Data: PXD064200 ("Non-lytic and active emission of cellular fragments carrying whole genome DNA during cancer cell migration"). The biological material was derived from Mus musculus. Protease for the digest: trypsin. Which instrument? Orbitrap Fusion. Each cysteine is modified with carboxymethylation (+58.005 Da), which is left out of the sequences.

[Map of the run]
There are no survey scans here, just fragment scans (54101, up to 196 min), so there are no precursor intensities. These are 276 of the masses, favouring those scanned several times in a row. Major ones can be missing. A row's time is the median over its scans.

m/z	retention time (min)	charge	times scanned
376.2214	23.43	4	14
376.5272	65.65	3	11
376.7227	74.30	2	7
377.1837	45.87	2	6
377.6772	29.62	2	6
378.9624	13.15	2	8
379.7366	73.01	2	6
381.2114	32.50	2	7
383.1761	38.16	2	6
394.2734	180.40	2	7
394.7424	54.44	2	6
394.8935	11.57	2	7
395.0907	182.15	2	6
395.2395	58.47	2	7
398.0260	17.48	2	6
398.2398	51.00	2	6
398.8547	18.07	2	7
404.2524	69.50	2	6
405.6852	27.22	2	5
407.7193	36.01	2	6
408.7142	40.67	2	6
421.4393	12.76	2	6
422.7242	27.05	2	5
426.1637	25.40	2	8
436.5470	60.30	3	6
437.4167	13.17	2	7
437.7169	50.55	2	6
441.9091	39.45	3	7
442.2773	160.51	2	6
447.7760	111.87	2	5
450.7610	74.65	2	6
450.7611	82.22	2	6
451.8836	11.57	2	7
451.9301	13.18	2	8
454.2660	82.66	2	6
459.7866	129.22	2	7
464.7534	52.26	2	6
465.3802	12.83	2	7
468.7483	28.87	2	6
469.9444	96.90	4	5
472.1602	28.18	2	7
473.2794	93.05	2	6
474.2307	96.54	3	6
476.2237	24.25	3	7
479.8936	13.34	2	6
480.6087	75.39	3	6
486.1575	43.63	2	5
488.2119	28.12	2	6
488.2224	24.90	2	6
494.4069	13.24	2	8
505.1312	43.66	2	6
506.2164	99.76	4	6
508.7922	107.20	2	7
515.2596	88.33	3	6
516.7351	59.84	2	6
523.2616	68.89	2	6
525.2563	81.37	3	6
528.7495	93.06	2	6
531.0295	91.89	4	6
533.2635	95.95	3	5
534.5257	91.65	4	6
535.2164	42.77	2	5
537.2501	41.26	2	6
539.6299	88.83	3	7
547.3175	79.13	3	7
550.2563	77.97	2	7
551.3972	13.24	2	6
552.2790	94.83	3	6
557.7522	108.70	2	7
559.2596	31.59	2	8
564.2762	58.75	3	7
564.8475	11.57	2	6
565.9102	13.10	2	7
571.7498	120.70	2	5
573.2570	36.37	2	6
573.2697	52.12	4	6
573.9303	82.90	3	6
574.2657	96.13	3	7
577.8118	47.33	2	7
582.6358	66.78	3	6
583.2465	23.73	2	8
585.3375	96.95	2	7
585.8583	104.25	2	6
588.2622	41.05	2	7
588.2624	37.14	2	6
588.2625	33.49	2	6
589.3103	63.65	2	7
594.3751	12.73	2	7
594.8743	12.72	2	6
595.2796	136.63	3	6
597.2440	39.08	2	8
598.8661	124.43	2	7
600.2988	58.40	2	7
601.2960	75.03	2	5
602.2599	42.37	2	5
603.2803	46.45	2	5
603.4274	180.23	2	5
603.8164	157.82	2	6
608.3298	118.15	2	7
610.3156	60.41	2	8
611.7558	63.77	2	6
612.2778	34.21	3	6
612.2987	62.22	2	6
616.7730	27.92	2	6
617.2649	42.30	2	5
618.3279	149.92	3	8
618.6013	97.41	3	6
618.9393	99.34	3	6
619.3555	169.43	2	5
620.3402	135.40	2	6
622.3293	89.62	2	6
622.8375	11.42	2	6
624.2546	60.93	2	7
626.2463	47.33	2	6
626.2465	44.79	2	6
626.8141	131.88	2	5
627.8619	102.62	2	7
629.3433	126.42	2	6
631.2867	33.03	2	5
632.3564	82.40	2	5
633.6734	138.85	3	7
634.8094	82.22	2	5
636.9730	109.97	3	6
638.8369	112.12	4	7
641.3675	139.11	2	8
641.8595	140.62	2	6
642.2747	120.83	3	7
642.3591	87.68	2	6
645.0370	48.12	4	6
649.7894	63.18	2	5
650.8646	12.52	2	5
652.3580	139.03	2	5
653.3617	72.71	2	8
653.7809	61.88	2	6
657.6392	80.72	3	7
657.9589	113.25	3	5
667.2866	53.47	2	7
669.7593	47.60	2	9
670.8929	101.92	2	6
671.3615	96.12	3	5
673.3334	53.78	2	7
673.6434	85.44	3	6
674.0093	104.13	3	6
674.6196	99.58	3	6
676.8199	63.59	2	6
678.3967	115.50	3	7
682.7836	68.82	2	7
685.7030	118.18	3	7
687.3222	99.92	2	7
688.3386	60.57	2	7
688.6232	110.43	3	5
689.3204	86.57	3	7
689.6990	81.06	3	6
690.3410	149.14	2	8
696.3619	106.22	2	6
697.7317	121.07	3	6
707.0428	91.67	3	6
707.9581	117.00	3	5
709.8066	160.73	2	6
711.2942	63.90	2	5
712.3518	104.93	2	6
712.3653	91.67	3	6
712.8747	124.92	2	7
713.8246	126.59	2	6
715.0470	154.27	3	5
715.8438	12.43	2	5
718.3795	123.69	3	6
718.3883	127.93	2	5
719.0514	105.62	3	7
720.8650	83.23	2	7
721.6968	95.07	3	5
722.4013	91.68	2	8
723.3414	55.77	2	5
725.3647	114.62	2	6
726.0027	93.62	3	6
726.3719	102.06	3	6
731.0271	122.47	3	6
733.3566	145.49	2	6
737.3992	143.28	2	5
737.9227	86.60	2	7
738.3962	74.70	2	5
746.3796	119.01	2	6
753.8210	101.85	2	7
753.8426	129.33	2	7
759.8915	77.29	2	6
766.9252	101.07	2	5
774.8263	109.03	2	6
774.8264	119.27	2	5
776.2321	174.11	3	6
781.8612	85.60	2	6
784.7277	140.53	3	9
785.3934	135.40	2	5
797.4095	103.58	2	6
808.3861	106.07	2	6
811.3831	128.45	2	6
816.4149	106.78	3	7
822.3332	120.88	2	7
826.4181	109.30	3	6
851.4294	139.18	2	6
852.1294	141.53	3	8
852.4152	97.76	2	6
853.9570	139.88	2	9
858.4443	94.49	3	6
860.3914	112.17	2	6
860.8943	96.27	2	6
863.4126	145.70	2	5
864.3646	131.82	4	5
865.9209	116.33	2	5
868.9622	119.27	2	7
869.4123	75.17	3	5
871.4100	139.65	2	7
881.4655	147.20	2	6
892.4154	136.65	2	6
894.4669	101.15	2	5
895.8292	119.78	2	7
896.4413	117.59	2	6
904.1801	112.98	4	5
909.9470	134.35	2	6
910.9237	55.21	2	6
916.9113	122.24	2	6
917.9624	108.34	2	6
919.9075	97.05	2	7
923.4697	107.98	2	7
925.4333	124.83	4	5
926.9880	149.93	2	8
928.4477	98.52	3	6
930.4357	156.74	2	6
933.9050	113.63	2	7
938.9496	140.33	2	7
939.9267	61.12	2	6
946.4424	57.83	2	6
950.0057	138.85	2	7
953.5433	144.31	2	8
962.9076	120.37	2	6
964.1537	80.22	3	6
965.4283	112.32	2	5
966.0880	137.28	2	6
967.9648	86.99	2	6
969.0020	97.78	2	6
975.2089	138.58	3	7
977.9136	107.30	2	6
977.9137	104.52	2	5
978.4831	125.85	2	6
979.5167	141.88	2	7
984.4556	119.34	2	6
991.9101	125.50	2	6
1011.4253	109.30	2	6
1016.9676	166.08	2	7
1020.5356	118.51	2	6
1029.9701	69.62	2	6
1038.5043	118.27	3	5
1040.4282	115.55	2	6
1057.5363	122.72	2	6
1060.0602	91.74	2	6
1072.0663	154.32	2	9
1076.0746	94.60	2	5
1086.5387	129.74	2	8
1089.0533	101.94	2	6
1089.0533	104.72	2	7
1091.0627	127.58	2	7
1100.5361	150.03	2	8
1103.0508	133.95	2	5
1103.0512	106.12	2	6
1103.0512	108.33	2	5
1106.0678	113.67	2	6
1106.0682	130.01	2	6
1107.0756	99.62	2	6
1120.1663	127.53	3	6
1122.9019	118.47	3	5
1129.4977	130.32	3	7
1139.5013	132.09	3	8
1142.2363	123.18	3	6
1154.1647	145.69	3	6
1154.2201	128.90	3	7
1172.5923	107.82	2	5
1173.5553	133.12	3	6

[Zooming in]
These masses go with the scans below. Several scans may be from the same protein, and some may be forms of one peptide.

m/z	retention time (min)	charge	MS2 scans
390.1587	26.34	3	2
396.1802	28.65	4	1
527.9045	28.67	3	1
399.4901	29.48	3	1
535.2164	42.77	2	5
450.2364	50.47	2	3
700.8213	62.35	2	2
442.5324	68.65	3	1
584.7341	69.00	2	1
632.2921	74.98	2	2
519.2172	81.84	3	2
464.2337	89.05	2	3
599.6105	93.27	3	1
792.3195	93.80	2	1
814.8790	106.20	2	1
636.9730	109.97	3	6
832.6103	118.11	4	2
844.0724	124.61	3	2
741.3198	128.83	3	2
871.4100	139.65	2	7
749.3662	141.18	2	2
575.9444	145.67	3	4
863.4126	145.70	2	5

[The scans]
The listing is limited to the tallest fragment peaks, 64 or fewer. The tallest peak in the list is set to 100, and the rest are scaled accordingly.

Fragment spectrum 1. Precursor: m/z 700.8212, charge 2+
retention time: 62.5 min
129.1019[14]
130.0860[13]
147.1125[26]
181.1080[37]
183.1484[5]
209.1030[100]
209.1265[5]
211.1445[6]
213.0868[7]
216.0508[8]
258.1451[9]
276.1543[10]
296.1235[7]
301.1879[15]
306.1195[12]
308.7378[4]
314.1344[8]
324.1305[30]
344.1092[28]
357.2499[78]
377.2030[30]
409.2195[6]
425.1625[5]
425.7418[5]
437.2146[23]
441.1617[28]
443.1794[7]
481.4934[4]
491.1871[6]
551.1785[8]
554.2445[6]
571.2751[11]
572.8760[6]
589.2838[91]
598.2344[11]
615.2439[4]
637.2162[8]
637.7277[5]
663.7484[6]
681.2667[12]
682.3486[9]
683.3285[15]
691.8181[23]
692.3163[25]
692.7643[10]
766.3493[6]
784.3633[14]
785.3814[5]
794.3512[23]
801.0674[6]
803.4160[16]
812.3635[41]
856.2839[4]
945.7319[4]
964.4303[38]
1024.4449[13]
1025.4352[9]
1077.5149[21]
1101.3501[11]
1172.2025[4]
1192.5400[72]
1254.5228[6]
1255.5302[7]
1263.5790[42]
Peptide call: HADICTLPDTEK - 0.99
Labelled peaks: 147.1125 = y1 +K; 276.1543 = y2 +E; 377.2030 = y3 +T; 589.2838 = y5 +PD; 803.4160 = y7 +TL; 964.4303 = y8 +C; 1077.5149 = y9 +I; 1192.5400 = y10 +D; 1263.5790 = y11 +A; 209.1030 = b2 +HA; 324.1305 = b3 +D; 437.2146 = b4 +I; 598.2344 = b5 +C; 812.3635 = b7 +TL; 1024.4449 = b9 +PD; 1254.5228 = b11 +TE; 129.1019 = y1-H2O; 130.0860 = y1-NH3; 258.1451 = y2-H2O; 571.2751 = y5-H2O; 306.1195 = b3-H2O; 681.2667 = b6-H2O; 794.3512 = b7-H2O; 554.2445 = b10-H2O(2+); 181.1080 = a2; 409.2195 = a4; 784.3633 = a7; 691.8181 = precursor-H2O(2+); 183.1484 = int LP-CO; 211.1445 = int LP; 213.0868 = int PD; 296.1235 = int PDT-H2O; 314.1344 = int PDT; 443.1794 = int PDTE; 692.3163 = precursor-H2O(2+) isotope; 1255.5302 = b11 isotope

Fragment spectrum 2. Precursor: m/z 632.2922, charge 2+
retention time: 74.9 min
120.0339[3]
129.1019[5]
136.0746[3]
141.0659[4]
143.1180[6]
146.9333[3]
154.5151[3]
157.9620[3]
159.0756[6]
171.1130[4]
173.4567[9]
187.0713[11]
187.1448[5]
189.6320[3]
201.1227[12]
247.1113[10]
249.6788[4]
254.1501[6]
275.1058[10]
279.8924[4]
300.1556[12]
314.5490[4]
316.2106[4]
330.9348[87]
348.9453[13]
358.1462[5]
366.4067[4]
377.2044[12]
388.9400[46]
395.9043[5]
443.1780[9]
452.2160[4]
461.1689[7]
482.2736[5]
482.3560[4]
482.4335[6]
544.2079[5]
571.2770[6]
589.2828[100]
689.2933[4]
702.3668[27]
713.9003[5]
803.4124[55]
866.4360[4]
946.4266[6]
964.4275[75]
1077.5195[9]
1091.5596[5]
Compared with scan 1, this peptide measures about 137.06 Da lighter. Shared peaks include that scan's y3, y5, y7, y8 and y9. Moved by the same mass: that scan's b3 to 187.0713 (b2 here), b4 to 300.1556 (b3 here), b5 to 461.1689 (b4 here).
Peptide call: ADICTLPDTEK - 0.99
Labelled peaks: 377.2044 = y3 +TEK; 589.2828 = y5 +PD; 702.3668 = y6 +L; 803.4124 = y7 +T; 964.4275 = y8 +C; 1077.5195 = y9 +I; 187.0713 = b2 +AD; 300.1556 = b3 +I; 461.1689 = b4 +C; 129.1019 = y1-H2O; 571.2770 = y5-H2O; 946.4266 = y8-H2O; 544.2079 = b5-H2O; 159.0756 = a2; 247.1113 = int IC-CO; 275.1058 = int IC; 443.1780 = int PDTE

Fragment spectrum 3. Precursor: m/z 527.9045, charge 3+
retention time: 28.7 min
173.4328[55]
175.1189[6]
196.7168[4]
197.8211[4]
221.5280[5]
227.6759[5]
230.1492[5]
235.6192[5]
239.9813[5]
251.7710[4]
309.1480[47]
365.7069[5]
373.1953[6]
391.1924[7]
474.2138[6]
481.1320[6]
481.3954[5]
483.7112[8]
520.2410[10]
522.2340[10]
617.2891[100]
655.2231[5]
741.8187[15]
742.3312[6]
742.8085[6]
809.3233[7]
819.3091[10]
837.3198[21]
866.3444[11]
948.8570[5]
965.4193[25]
Peptide call: VGTRCCTKPESER - 0.99
Labelled peaks: 175.1189 = y1 +R; 391.1924 = y3 +SE; 520.2410 = y4 +E; 617.2891 = y5 +P; 309.1480 = y5(2+); 373.1953 = y6(2+) +K; 741.8187 = y12(2+); 837.3198 = b7; 965.4193 = b8 +K; 819.3091 = b7-H2O; 230.1492 = a3; 809.3233 = a7; 522.2340 = precursor-NH3(3+)

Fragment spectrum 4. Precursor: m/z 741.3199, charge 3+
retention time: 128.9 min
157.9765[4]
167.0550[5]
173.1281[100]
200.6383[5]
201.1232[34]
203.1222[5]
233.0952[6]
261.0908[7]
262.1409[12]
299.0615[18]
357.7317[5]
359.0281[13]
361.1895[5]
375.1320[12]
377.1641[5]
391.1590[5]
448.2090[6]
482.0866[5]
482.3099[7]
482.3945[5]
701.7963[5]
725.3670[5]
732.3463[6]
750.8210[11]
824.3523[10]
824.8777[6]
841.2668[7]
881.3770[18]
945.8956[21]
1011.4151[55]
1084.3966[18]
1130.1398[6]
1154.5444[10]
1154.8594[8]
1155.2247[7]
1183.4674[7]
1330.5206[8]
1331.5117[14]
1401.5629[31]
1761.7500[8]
Peptide call: TVMENFVAFVDKCCAADDK - 0.99
Labelled peaks: 262.1409 = y2 +DK; 377.1641 = y3 +D; 448.2090 = y4 +A; 841.2668 = y7 +CCA; 1084.3966 = y9 +DK; 1183.4674 = y10 +V; 1330.5206 = y11 +F; 1401.5629 = y12 +A; 750.8210 = y13(2+) +V; 824.3523 = y14(2+) +F; 1761.7500 = y15 +N; 881.3770 = y15(2+); 945.8956 = y16(2+) +E; 1011.4151 = y17(2+) +M; 201.1232 = b2 +TV; 173.1281 = a2; 233.0952 = int ME-CO; 261.0908 = int ME; 361.1895 = int NFV; 375.1320 = int MEN; 391.1590 = int ENF

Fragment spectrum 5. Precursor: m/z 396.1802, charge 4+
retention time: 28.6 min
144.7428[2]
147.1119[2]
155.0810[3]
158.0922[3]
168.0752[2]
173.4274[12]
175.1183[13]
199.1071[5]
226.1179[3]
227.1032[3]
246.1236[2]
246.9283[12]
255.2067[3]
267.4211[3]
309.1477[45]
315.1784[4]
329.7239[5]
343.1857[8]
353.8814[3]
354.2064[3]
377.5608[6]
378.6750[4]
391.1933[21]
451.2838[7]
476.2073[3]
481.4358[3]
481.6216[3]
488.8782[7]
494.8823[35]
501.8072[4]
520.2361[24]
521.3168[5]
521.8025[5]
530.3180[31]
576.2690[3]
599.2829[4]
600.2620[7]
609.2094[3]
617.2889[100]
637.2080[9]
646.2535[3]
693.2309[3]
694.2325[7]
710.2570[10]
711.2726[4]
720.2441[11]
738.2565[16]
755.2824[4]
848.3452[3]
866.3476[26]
The same neutral mass as scan 3, at another charge and at about the same time. Recurring here: that scan's y1, y3, y4, y5 and y5(2+).
Peptide call: VGTRCCTKPESER - 0.90
Labelled peaks: 175.1183 = y1 +R; 391.1933 = y3 +SE; 520.2361 = y4 +E; 617.2889 = y5 +P; 309.1477 = y5(2+); 494.8823 = y12(3+); 158.0922 = y1-NH3; 599.2829 = y5-H2O; 600.2620 = y5-NH3; 199.1071 = int PE-CO; 227.1032 = int PE; 315.1784 = int GTR

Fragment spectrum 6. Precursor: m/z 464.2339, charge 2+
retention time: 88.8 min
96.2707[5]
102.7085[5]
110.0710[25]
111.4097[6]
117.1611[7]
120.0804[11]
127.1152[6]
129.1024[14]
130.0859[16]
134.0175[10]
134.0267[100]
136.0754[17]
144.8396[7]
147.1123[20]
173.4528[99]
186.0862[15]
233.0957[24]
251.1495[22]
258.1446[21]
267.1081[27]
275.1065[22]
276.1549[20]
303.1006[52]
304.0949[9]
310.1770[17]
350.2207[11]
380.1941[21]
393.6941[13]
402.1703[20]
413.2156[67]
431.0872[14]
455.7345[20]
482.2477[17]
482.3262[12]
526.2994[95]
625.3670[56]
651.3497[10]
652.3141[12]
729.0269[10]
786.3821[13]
Peptide call: (+27.99)-LCVLHEK - 0.90
Labelled peaks: 147.1123 = y1 +K; 276.1549 = y2 +E; 413.2156 = y3 +H; 526.2994 = y4 +L; 625.3670 = y5 +V; 786.3821 = y6 +C; 393.6941 = y6(2+); 303.1006 = b2 +(+27.99)-LC; 402.1703 = b3 +V; 652.3141 = b5 +LH; 129.1024 = y1-H2O; 130.0859 = y1-NH3; 258.1446 = y2-H2O; 275.1065 = a2; 251.1495 = int LH; 267.1081 = int HE; 350.2207 = int VLH; 380.1941 = int LHE; 110.0710 = immonium H

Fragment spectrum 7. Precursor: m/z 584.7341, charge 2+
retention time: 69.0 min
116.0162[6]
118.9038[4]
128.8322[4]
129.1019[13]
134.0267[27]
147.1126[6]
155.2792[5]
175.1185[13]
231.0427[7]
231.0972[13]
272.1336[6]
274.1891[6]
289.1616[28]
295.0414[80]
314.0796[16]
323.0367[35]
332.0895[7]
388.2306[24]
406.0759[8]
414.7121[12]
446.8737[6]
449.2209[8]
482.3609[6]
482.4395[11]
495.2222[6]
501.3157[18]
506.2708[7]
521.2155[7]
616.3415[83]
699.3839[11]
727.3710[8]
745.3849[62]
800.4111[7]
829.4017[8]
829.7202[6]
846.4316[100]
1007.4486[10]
Peptide call: CCTES(+27.99)LVNR - 0.90
Labelled peaks: 175.1185 = y1 +R; 289.1616 = y2 +N; 388.2306 = y3 +V; 501.3157 = y4 +L; 616.3415 = y5 +S(+27.99); 745.3849 = y6 +E; 846.4316 = y7 +T; 1007.4486 = y8 +C; 323.0367 = b2 +CC; 272.1336 = y2-NH3; 727.3710 = y6-H2O; 829.4017 = y7-NH3; 414.7121 = y7-H2O(2+); 495.2222 = y8-H2O(2+); 406.0759 = b3-H2O; 134.0267 = a1; 295.0414 = a2; 231.0972 = int TE

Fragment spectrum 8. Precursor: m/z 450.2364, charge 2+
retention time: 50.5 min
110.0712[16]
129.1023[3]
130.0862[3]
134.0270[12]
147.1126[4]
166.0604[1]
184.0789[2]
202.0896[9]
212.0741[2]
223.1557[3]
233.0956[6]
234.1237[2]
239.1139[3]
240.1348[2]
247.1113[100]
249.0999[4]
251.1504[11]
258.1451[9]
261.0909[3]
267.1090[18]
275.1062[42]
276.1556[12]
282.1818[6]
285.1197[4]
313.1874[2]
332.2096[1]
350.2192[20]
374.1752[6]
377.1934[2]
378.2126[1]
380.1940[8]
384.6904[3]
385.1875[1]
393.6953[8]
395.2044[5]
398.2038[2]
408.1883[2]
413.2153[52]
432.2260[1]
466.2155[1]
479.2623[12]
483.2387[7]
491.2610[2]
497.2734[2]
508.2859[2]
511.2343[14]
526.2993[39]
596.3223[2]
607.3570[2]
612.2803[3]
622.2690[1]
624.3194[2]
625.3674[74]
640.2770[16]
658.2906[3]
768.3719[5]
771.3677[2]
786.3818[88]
Relative to scan 6, this peptide measures about 28.00 Da lighter. The peaks in common include that scan's y1, y2, y3, y4, y5, y6 and y6(2+). Shifted by that mass: scan 6's b2 to 275.1062, b3 to 374.1752, b5 to 624.3194.
Peptide call: LCVLHEK - 0.99
Labelled peaks: 147.1126 = y1 +K; 276.1556 = y2 +E; 413.2153 = y3 +H; 526.2993 = y4 +L; 625.3674 = y5 +V; 313.1874 = y5(2+); 786.3818 = y6 +C; 393.6953 = y6(2+); 275.1062 = b2 +LC; 374.1752 = b3 +V; 624.3194 = b5 +LH; 129.1023 = y1-H2O; 130.0862 = y1-NH3; 258.1451 = y2-H2O; 395.2044 = y3-H2O; 508.2859 = y4-H2O; 607.3570 = y5-H2O; 768.3719 = y6-H2O; 384.6904 = y6-H2O(2+); 247.1113 = a2; 596.3223 = a5; 223.1557 = int LH-CO; 233.0956 = int CV-CO; 239.1139 = int HE-CO; 249.0999 = int HE-H2O; 251.1504 = int LH; 261.0909 = int CV; 267.1090 = int HE; 350.2192 = int VLH; 380.1940 = int LHE; 479.2623 = int VLHE; 511.2343 = int CVLH; 110.0712 = immonium H

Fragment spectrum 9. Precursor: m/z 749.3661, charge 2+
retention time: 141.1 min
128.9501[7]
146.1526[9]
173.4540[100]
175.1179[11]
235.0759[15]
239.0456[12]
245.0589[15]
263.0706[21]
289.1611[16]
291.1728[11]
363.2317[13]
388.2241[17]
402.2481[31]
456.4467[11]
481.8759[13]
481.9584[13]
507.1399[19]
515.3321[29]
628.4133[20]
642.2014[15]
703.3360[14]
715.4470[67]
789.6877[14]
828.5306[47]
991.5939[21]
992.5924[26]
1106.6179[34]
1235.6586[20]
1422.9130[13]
Peptide call: CTEDYLSLILNR - 0.99
Labelled peaks: 175.1179 = y1 +R; 289.1611 = y2 +N; 402.2481 = y3 +L; 515.3321 = y4 +I; 628.4133 = y5 +L; 715.4470 = y6 +S; 828.5306 = y7 +L; 991.5939 = y8 +Y; 1106.6179 = y9 +D; 1235.6586 = y10 +E; 263.0706 = b2 +CT; 507.1399 = b4 +ED; 245.0589 = b2-H2O; 235.0759 = a2; 992.5924 = y8 isotope

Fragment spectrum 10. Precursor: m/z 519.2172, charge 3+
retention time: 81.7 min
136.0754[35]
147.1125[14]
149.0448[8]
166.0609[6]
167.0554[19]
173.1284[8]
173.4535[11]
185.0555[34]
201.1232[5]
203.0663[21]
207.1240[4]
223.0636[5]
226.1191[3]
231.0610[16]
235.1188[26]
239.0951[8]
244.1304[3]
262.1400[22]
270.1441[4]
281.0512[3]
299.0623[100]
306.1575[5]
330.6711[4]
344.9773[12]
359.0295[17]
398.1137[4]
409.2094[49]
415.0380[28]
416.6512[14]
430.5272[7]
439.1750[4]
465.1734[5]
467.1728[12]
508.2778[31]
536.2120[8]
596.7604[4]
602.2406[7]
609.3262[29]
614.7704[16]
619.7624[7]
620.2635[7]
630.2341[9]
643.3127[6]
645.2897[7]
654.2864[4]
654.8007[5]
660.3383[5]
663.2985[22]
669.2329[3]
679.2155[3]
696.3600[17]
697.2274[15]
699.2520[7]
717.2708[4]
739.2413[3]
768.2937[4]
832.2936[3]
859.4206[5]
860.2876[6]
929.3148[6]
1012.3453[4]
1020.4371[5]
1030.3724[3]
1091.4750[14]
Peptide call: DDPHACYSTVFDK - 0.99
Labelled peaks: 147.1125 = y1 +K; 262.1400 = y2 +D; 409.2094 = y3 +F; 508.2778 = y4 +V; 609.3262 = y5 +T; 696.3600 = y6 +S; 859.4206 = y7 +Y; 1020.4371 = y8 +C; 1091.4750 = y9 +A; 614.7704 = y10(2+) +H; 663.2985 = y11(2+) +P; 231.0610 = b2 +DD; 465.1734 = b4 +PH; 536.2120 = b5 +A; 697.2274 = b6 +C; 860.2876 = b7 +Y; 244.1304 = y2-H2O; 654.2864 = y11-H2O(2+); 679.2155 = b6-H2O; 929.3148 = b8-H2O; 203.0663 = a2; 669.2329 = a6; 832.2936 = a7; 173.1284 = int TV-CO; 201.1232 = int TV; 207.1240 = int PH-CO; 235.1188 = int PH; 306.1575 = int PHA; 467.1728 = int PHAC; 630.2341 = int PHACY; 717.2708 = int PHACYS; 136.0754 = immonium Y

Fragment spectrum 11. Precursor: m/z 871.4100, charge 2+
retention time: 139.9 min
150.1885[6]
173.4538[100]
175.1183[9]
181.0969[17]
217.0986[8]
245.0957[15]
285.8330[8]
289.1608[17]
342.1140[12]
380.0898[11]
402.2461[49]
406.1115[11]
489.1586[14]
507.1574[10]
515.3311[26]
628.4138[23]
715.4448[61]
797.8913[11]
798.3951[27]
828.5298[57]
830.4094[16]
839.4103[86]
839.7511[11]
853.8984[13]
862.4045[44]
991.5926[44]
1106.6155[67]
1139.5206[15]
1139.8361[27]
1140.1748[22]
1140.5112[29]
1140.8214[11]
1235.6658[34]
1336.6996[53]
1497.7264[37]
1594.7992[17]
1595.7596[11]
Relative to scan 9, this peptide measures about 244.09 Da heavier. Recurring here: scan 9's y3, y4, y5, y6, y7, y8, y9 and y10. Shifted by that mass: scan 9's b2 to 507.1574 (b4 here).
Peptide call: M(+15.99)PCTEDYLSLILNR - 0.99
Labelled peaks: 175.1183 = y1 +R; 289.1608 = y2 +N; 402.2461 = y3 +L; 515.3311 = y4 +I; 628.4138 = y5 +L; 715.4448 = y6 +S; 828.5298 = y7 +L; 991.5926 = y8 +Y; 1106.6155 = y9 +D; 1235.6658 = y10 +E; 1336.6996 = y11 +T; 1497.7264 = y12 +C; 797.8913 = y13(2+) +P; 245.0957 = b2 +M(+15.99)P; 406.1115 = b3 +C; 507.1574 = b4 +T; 181.0969 = b2-CH4SO; 342.1140 = b3-CH4SO; 217.0986 = a2; 839.4103 = precursor-CH4SO(2+); 862.4045 = precursor-H2O(2+)

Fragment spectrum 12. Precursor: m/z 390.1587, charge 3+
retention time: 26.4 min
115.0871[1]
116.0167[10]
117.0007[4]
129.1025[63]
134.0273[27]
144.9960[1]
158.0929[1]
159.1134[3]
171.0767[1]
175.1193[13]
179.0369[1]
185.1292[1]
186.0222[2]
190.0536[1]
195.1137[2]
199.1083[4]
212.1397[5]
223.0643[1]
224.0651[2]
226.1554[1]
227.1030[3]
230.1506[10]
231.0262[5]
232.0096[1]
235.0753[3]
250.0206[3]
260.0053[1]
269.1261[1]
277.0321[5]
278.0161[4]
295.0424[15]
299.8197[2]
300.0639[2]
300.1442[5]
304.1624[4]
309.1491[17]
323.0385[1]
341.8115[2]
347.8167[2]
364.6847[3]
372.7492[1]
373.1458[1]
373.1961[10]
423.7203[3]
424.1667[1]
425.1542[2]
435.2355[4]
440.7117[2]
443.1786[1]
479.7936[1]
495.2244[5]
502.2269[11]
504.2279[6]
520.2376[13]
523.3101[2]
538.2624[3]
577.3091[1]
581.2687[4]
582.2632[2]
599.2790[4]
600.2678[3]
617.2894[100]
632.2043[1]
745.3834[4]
Relative to scan 3, the neutral mass is about 413.24 Da lighter. Recurring here: that scan's y1, y4, y5, y5(2+) and y6(2+).
Peptide call: CCTKPESER - 0.99
Labelled peaks: 175.1193 = y1 +R; 304.1624 = y2 +E; 520.2376 = y4 +ES; 617.2894 = y5 +P; 309.1491 = y5(2+); 745.3834 = y6 +K; 373.1961 = y6(2+); 423.7203 = y7(2+) +T; 504.2279 = y8(2+) +C; 323.0385 = b2 +CC; 158.0929 = y1-NH3; 502.2269 = y4-H2O; 599.2790 = y5-H2O; 600.2678 = y5-NH3; 300.1442 = y5-H2O(2+); 364.6847 = y6-NH3(2+); 495.2244 = y8-H2O(2+); 632.2043 = b5-NH3; 134.0273 = a1; 295.0424 = a2; 199.1083 = int PE-CO; 212.1397 = int TK-H2O; 226.1554 = int KP; 227.1030 = int PE; 230.1506 = int TK; 443.1786 = int PESE

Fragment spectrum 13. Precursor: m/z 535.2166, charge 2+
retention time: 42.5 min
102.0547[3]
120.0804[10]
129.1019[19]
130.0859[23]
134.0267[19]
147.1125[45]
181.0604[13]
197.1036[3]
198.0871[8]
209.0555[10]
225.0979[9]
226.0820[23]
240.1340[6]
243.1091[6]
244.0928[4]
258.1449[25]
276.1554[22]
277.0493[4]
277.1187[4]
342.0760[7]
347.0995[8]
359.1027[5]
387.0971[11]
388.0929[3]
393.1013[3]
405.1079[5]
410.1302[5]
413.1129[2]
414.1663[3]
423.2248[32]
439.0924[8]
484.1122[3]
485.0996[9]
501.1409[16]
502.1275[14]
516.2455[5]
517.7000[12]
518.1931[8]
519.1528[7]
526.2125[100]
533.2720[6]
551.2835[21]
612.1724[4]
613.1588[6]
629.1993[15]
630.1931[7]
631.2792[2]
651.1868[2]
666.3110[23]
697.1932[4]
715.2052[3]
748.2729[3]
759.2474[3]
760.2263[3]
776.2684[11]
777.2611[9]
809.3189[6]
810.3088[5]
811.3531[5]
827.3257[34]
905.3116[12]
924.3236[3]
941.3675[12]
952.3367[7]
Peptide call: QNCDQFEK - 0.99
Labelled peaks: 147.1125 = y1 +K; 276.1554 = y2 +E; 423.2248 = y3 +F; 551.2835 = y4 +Q; 666.3110 = y5 +D; 827.3257 = y6 +C; 414.1663 = y6(2+); 941.3675 = y7 +N; 243.1091 = b2 +QN; 519.1528 = b4 +CD; 129.1019 = y1-H2O; 130.0859 = y1-NH3; 258.1449 = y2-H2O; 533.2720 = y4-H2O; 809.3189 = y6-H2O; 225.0979 = b2-H2O; 226.0820 = b2-NH3; 387.0971 = b3-NH3; 501.1409 = b4-H2O; 502.1275 = b4-NH3; 629.1993 = b5-H2O; 776.2684 = b6-H2O; 905.3116 = b7-H2O; 526.2125 = precursor-H2O(2+); 244.0928 = int DQ; 277.0493 = int CD; 277.1187 = int FE; 405.1079 = int CDQ; 102.0547 = immonium E; 120.0804 = immonium F

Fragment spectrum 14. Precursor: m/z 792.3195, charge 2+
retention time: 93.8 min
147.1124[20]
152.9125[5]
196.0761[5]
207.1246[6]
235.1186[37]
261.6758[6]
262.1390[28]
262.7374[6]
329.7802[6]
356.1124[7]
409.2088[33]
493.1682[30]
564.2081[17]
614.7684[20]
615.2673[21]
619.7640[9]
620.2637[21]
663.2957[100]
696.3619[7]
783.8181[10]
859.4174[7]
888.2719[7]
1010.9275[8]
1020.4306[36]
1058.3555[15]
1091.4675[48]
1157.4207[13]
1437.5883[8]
Relative to scan 10, this peptide measures about 27.99 Da heavier. The peaks in common include that scan's y2, y3, y6, y7, y8, y9, y10(2+) and y11(2+). Moved by the same mass: scan 10's b4 to 493.1682, b5 to 564.2081, b7 to 888.2719.
Peptide call: (+27.99)-DDPHACYSTVFDK - 0.90
Labelled peaks: 147.1124 = y1 +K; 262.1390 = y2 +D; 409.2088 = y3 +F; 696.3619 = y6 +STV; 859.4174 = y7 +Y; 1020.4306 = y8 +C; 1091.4675 = y9 +A; 614.7684 = y10(2+) +H; 663.2957 = y11(2+) +P; 356.1124 = b3 +(+27.99)-DDP; 493.1682 = b4 +H; 564.2081 = b5 +A; 888.2719 = b7 +CY; 1058.3555 = b9-H2O; 1157.4207 = b10-H2O; 783.8181 = precursor-NH3(2+); 207.1246 = int PH-CO; 235.1186 = int PH; 615.2673 = y10(2+) isotope

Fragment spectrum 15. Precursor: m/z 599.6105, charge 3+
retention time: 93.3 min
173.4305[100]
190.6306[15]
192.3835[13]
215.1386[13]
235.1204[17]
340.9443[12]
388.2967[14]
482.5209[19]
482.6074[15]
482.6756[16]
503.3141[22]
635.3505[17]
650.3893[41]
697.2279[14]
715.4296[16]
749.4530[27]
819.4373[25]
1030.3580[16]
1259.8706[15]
Relative to scan 10, this peptide measures about 241.18 Da heavier. The peaks in common include scan 10's b6. Shifted by that mass: scan 10's y1 to 388.2967 (y3 here), y2 to 503.3141 (y4 here), y3 to 650.3893 (y5 here), y4 to 749.4530 (y6 here).
Peptide call: DDPHACYSTVFDKLK - 0.90
Labelled peaks: 388.2967 = y3 +KLK; 503.3141 = y4 +D; 650.3893 = y5 +F; 749.4530 = y6 +V; 697.2279 = b6; 1030.3580 = b9-H2O

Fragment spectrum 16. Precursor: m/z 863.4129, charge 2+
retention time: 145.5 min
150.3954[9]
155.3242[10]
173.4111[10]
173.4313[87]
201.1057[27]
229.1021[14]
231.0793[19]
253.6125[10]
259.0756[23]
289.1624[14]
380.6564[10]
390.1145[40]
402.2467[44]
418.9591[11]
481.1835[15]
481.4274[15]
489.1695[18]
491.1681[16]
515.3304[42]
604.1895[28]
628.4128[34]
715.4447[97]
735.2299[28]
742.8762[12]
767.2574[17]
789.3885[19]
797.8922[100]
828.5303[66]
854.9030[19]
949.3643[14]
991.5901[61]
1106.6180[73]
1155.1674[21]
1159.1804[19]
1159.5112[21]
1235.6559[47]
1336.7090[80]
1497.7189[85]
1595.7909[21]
Against scan 11, the neutral mass is about 15.99 Da lighter. Recurring here: that scan's y6, y7, y8, y9, y10, y11, y12 and y13(2+). Shifted by that mass: scan 11's b2 to 229.1021, b3 to 390.1145, b4 to 491.1681.
Peptide call: MPCTEDYLSLILNR - 0.99
Labelled peaks: 289.1624 = y2 +NR; 402.2467 = y3 +L; 515.3304 = y4 +I; 628.4128 = y5 +L; 715.4447 = y6 +S; 828.5303 = y7 +L; 991.5901 = y8 +Y; 1106.6180 = y9 +D; 1235.6559 = y10 +E; 1336.7090 = y11 +T; 1497.7189 = y12 +C; 797.8922 = y13(2+) +P; 229.1021 = b2 +MP; 390.1145 = b3 +C; 491.1681 = b4 +T; 735.2299 = b6 +ED; 789.3885 = y13-NH3(2+); 201.1057 = a2; 854.9030 = precursor-NH3(2+); 231.0793 = int PC-CO; 259.0756 = int PC; 604.1895 = int PCTED; 767.2574 = int PCTEDY

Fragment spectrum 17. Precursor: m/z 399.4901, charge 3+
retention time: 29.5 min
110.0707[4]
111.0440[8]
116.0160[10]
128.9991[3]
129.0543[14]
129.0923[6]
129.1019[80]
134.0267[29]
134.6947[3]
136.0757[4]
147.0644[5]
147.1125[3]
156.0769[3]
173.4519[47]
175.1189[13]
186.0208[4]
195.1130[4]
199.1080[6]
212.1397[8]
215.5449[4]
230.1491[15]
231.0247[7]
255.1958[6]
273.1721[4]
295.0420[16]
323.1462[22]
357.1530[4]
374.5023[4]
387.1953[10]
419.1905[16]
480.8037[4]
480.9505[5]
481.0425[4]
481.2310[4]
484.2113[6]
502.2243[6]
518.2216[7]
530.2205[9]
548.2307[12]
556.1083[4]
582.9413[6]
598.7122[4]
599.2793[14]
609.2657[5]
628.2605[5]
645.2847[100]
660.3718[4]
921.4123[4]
Compared with scan 12, the neutral mass is about 27.99 Da heavier. Shared peaks include that scan's y1. Moved by the same mass, divided by the ion's charge: scan 12's y4 to 548.2307, y5 to 645.2847, y5(2+) to 323.1462, y6(2+) to 387.1953, y8(2+) to 518.2216.
Peptide call: CCTKPES(+27.99)ER - 0.90
Labelled peaks: 175.1189 = y1 +R; 419.1905 = y3 +S(+27.99)E; 548.2307 = y4 +E; 645.2847 = y5 +P; 323.1462 = y5(2+); 387.1953 = y6(2+) +K; 518.2216 = y8(2+) +CT; 530.2205 = y4-H2O; 628.2605 = y5-NH3; 134.0267 = a1; 295.0420 = a2; 212.1397 = int TK-H2O; 230.1491 = int TK

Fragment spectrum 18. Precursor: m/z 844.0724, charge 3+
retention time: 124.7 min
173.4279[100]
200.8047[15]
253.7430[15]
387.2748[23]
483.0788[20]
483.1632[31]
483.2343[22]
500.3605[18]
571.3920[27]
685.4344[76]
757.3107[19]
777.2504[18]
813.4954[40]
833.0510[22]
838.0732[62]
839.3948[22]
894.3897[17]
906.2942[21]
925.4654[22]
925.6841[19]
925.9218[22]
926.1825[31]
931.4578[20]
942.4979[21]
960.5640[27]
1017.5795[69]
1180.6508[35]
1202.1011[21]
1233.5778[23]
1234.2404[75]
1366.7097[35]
Peptide call: QNCDQFEKLGEYGFQNALIVR - 0.99
Labelled peaks: 387.2748 = y3 +IVR; 500.3605 = y4 +L; 571.3920 = y5 +A; 685.4344 = y6 +N; 813.4954 = y7 +Q; 960.5640 = y8 +F; 1017.5795 = y9 +G; 1180.6508 = y10 +Y; 1366.7097 = y12 +GE; 942.4979 = y16(2+); 757.3107 = b12(2+); 777.2504 = b6-NH3; 906.2942 = b7-NH3; 838.0732 = precursor-H2O(3+)

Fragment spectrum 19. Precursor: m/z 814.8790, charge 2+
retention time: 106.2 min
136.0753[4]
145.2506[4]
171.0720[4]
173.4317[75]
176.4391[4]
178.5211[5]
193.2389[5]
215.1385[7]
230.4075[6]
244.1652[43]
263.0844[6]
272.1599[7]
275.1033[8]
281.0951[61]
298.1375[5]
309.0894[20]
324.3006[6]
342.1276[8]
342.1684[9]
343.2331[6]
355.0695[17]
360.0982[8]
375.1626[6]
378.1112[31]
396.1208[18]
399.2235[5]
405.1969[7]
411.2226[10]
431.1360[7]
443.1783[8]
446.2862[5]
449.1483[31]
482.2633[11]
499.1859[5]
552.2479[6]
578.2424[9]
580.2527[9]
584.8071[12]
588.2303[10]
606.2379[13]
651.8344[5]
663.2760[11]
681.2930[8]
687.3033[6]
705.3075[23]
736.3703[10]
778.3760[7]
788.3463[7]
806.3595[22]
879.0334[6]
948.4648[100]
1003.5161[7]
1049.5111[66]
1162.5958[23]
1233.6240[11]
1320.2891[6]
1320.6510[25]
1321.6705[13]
Peptide call: CFSALTPDETYVPK - 0.99
Labelled peaks: 244.1652 = y2 +PK; 343.2331 = y3 +V; 948.4648 = y8; 1049.5111 = y9 +T; 1162.5958 = y10 +L; 1233.6240 = y11 +A; 309.0894 = b2 +CF; 396.1208 = b3 +S; 681.2930 = b6 +ALT; 651.8344 = y12-H2O(2+); 378.1112 = b3-H2O; 449.1483 = b4-H2O; 663.2760 = b6-H2O; 281.0951 = a2; 806.3595 = precursor-NH3(2+); 215.1385 = int LT; 272.1599 = int SAL; 342.1276 = int PDE; 443.1783 = int TPDE; 606.2379 = int PDETY; 705.3075 = int PDETYV; 136.0753 = immonium Y

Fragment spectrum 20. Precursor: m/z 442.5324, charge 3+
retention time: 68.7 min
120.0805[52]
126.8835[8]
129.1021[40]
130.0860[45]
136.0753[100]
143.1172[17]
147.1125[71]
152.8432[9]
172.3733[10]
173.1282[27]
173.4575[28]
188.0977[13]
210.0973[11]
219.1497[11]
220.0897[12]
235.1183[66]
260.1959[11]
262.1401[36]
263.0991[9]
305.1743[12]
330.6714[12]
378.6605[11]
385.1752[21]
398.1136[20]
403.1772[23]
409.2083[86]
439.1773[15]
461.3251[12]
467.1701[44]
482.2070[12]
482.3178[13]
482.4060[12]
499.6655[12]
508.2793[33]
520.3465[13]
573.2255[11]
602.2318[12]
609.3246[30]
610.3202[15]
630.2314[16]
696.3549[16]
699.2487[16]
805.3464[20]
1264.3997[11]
Compared with scan 10, the neutral mass is about 230.05 Da lighter. Recurring here: that scan's y1, y2, y3, y4, y5 and y6. Moved by the same mass: scan 10's b4 to 235.1183 (b2 here), b6 to 467.1701 (b4 here), b7 to 630.2314 (b5 here).
Peptide call: PHACYSTVFDK - 0.99
Labelled peaks: 147.1125 = y1 +K; 262.1401 = y2 +D; 409.2083 = y3 +F; 508.2793 = y4 +V; 609.3246 = y5 +T; 696.3549 = y6 +S; 235.1183 = b2 +PH; 467.1701 = b4 +AC; 630.2314 = b5 +Y; 129.1021 = y1-H2O; 130.0860 = y1-NH3; 699.2487 = b6-H2O; 439.1773 = a4; 120.0805 = immonium F; 136.0753 = immonium Y

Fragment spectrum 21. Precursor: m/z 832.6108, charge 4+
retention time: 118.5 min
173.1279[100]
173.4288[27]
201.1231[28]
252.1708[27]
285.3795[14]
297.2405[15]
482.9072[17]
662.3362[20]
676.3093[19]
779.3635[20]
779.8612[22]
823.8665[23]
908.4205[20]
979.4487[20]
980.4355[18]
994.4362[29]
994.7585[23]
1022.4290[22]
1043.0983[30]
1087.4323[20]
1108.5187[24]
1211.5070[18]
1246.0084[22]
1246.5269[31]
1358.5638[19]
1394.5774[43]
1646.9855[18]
Peptide call: TVM(+15.99)ENFVAFVDKCCAADDKEACFAVEGPK - 0.90
Labelled peaks: 979.4487 = y9; 1108.5187 = y10 +E; 676.3093 = y12(2+) +DK; 1087.4323 = y19(2+); 1246.0084 = y22(2+) +AFV; 1043.0983 = y27(3+); 201.1231 = b2 +TV; 908.4205 = b8; 779.8612 = b13(2+); 173.1279 = a2

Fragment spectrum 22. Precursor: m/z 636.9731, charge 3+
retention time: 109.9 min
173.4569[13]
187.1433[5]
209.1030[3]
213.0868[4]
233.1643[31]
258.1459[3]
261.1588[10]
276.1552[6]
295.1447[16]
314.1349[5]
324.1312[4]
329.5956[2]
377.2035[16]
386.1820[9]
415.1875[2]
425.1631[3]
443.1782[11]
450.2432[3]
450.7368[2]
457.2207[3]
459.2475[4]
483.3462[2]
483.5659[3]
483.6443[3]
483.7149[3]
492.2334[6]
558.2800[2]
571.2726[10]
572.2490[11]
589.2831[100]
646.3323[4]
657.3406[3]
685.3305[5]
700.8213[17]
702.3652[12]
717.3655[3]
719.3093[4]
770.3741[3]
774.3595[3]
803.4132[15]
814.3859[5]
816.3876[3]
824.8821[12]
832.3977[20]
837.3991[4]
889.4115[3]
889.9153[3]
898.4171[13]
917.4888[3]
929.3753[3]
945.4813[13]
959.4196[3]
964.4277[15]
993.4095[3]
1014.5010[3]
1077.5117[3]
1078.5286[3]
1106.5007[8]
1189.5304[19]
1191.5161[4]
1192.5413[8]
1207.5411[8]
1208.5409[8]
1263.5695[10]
Relative to scan 1, this peptide measures about 508.27 Da heavier. Shared peaks include that scan's y2, y3, y5, y7, y8, y9, y10 and y11. Shifted by that mass: that scan's b2 to 717.3655 (b6 here), b3 to 832.3977 (b7 here), b4 to 945.4813 (b8 here), b5 to 1106.5007 (b9 here).
Peptide call: LFTFHADICTLPDTEK - 0.99
Labelled peaks: 276.1552 = y2 +EK; 377.2035 = y3 +T; 492.2334 = y4 +D; 589.2831 = y5 +P; 295.1447 = y5(2+); 702.3652 = y6 +L; 803.4132 = y7 +T; 964.4277 = y8 +C; 1077.5117 = y9 +I; 1192.5413 = y10 +D; 1263.5695 = y11 +A; 700.8213 = y12(2+) +H; 774.3595 = y13(2+) +F; 824.8821 = y14(2+) +T; 898.4171 = y15(2+) +F; 261.1588 = b2 +LF; 646.3323 = b5 +TFH; 717.3655 = b6 +A; 832.3977 = b7 +D; 945.4813 = b8 +I; 1106.5007 = b9 +C; 1207.5411 = b10 +T; 258.1459 = y2-H2O; 571.2726 = y5-H2O; 572.2490 = y5-NH3; 685.3305 = y6-NH3; 889.4115 = y15-H2O(2+); 814.3859 = b7-H2O; 1189.5304 = b10-H2O; 233.1643 = a2; 917.4888 = a8; 209.1030 = int HA; 213.0868 = int PD; 314.1349 = int PDT; 324.1312 = int HAD; 386.1820 = int TFH; 443.1782 = int PDTE; 457.2207 = int TFHA; 889.9153 = y15-H2O(2+) isotope; 1208.5409 = b10 isotope

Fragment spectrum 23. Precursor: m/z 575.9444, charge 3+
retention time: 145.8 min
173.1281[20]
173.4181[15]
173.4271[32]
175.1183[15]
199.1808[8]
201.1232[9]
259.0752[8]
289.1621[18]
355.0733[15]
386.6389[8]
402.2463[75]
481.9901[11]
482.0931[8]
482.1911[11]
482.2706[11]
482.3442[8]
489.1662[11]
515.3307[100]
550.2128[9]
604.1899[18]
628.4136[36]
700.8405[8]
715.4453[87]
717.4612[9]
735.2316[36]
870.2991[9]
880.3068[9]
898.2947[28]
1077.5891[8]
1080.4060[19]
Same neutral mass as scan 16, at another charge and at about the same time. Shared peaks include scan 16's b6, y2, y3, y4, y5 and y6.
Peptide call: MPCTEDYLSLILNR - 0.99
Labelled peaks: 175.1183 = y1 +R; 289.1621 = y2 +N; 402.2463 = y3 +L; 515.3307 = y4 +I; 628.4136 = y5 +L; 715.4453 = y6 +S; 735.2316 = b6; 898.2947 = b7 +Y; 1080.4060 = b9-H2O; 870.2991 = a7; 173.1281 = int LS-CO; 201.1232 = int LS; 259.0752 = int PC; 489.1662 = int PCTE; 604.1899 = int PCTED

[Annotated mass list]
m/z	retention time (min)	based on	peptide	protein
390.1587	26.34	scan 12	CCTKPESER	ALB of Bos taurus, a contaminant
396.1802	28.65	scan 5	VGTRCCTKPESER	ALB of Bos taurus, a contaminant
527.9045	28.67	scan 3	VGTRCCTKPESER	ALB of Bos taurus, a contaminant
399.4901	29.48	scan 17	CCTKPES(+27.99)ER	ALB of Bos taurus, a contaminant
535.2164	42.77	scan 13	QNCDQFEK	ALB of Bos taurus, a contaminant
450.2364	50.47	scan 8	LCVLHEK	ALB of Bos taurus, a contaminant
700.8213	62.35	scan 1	HADICTLPDTEK	ALB of Bos taurus, a contaminant
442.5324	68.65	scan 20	PHACYSTVFDK	ALB of Bos taurus, a contaminant
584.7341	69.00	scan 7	CCTES(+27.99)LVNR	ALB of Bos taurus, a contaminant
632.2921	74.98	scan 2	ADICTLPDTEK	ALB of Bos taurus, a contaminant
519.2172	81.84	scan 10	DDPHACYSTVFDK	ALB of Bos taurus, a contaminant
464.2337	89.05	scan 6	(+27.99)-LCVLHEK	ALB of Bos taurus, a contaminant
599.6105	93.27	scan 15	DDPHACYSTVFDKLK	ALB of Bos taurus, a contaminant
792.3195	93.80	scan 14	(+27.99)-DDPHACYSTVFDK	ALB of Bos taurus, a contaminant
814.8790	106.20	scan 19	CFSALTPDETYVPK	ALB of Bos taurus, a contaminant
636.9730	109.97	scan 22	LFTFHADICTLPDTEK	ALB of Bos taurus, a contaminant
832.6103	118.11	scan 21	TVM(+15.99)ENFVAFVDKCCAADDKEACFAVEGPK	ALB of Bos taurus, a contaminant
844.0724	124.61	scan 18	QNCDQFEKLGEYGFQNALIVR	ALB of Bos taurus, a contaminant
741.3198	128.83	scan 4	TVMENFVAFVDKCCAADDK	ALB of Bos taurus, a contaminant
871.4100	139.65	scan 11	M(+15.99)PCTEDYLSLILNR	ALB of Bos taurus, a contaminant
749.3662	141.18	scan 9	CTEDYLSLILNR	ALB of Bos taurus, a contaminant
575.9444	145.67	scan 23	MPCTEDYLSLILNR	ALB of Bos taurus, a contaminant
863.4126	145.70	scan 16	MPCTEDYLSLILNR	ALB of Bos taurus, a contaminant

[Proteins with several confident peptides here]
- Scans 1, 2, 3, 4, 5, 6, 7, 8, 9, 10, 11, 12, 13, 14, 15, 16, 17, 18, 19, 20, 21, 22 and 23: 17 peptides of Albumin (ALB, P02769, Bos taurus), a common contaminant. These scans cover residues 387-401, 413-433, 456-489, 499-507, 510-523, 529-544 and 569-597 of its 607 residues.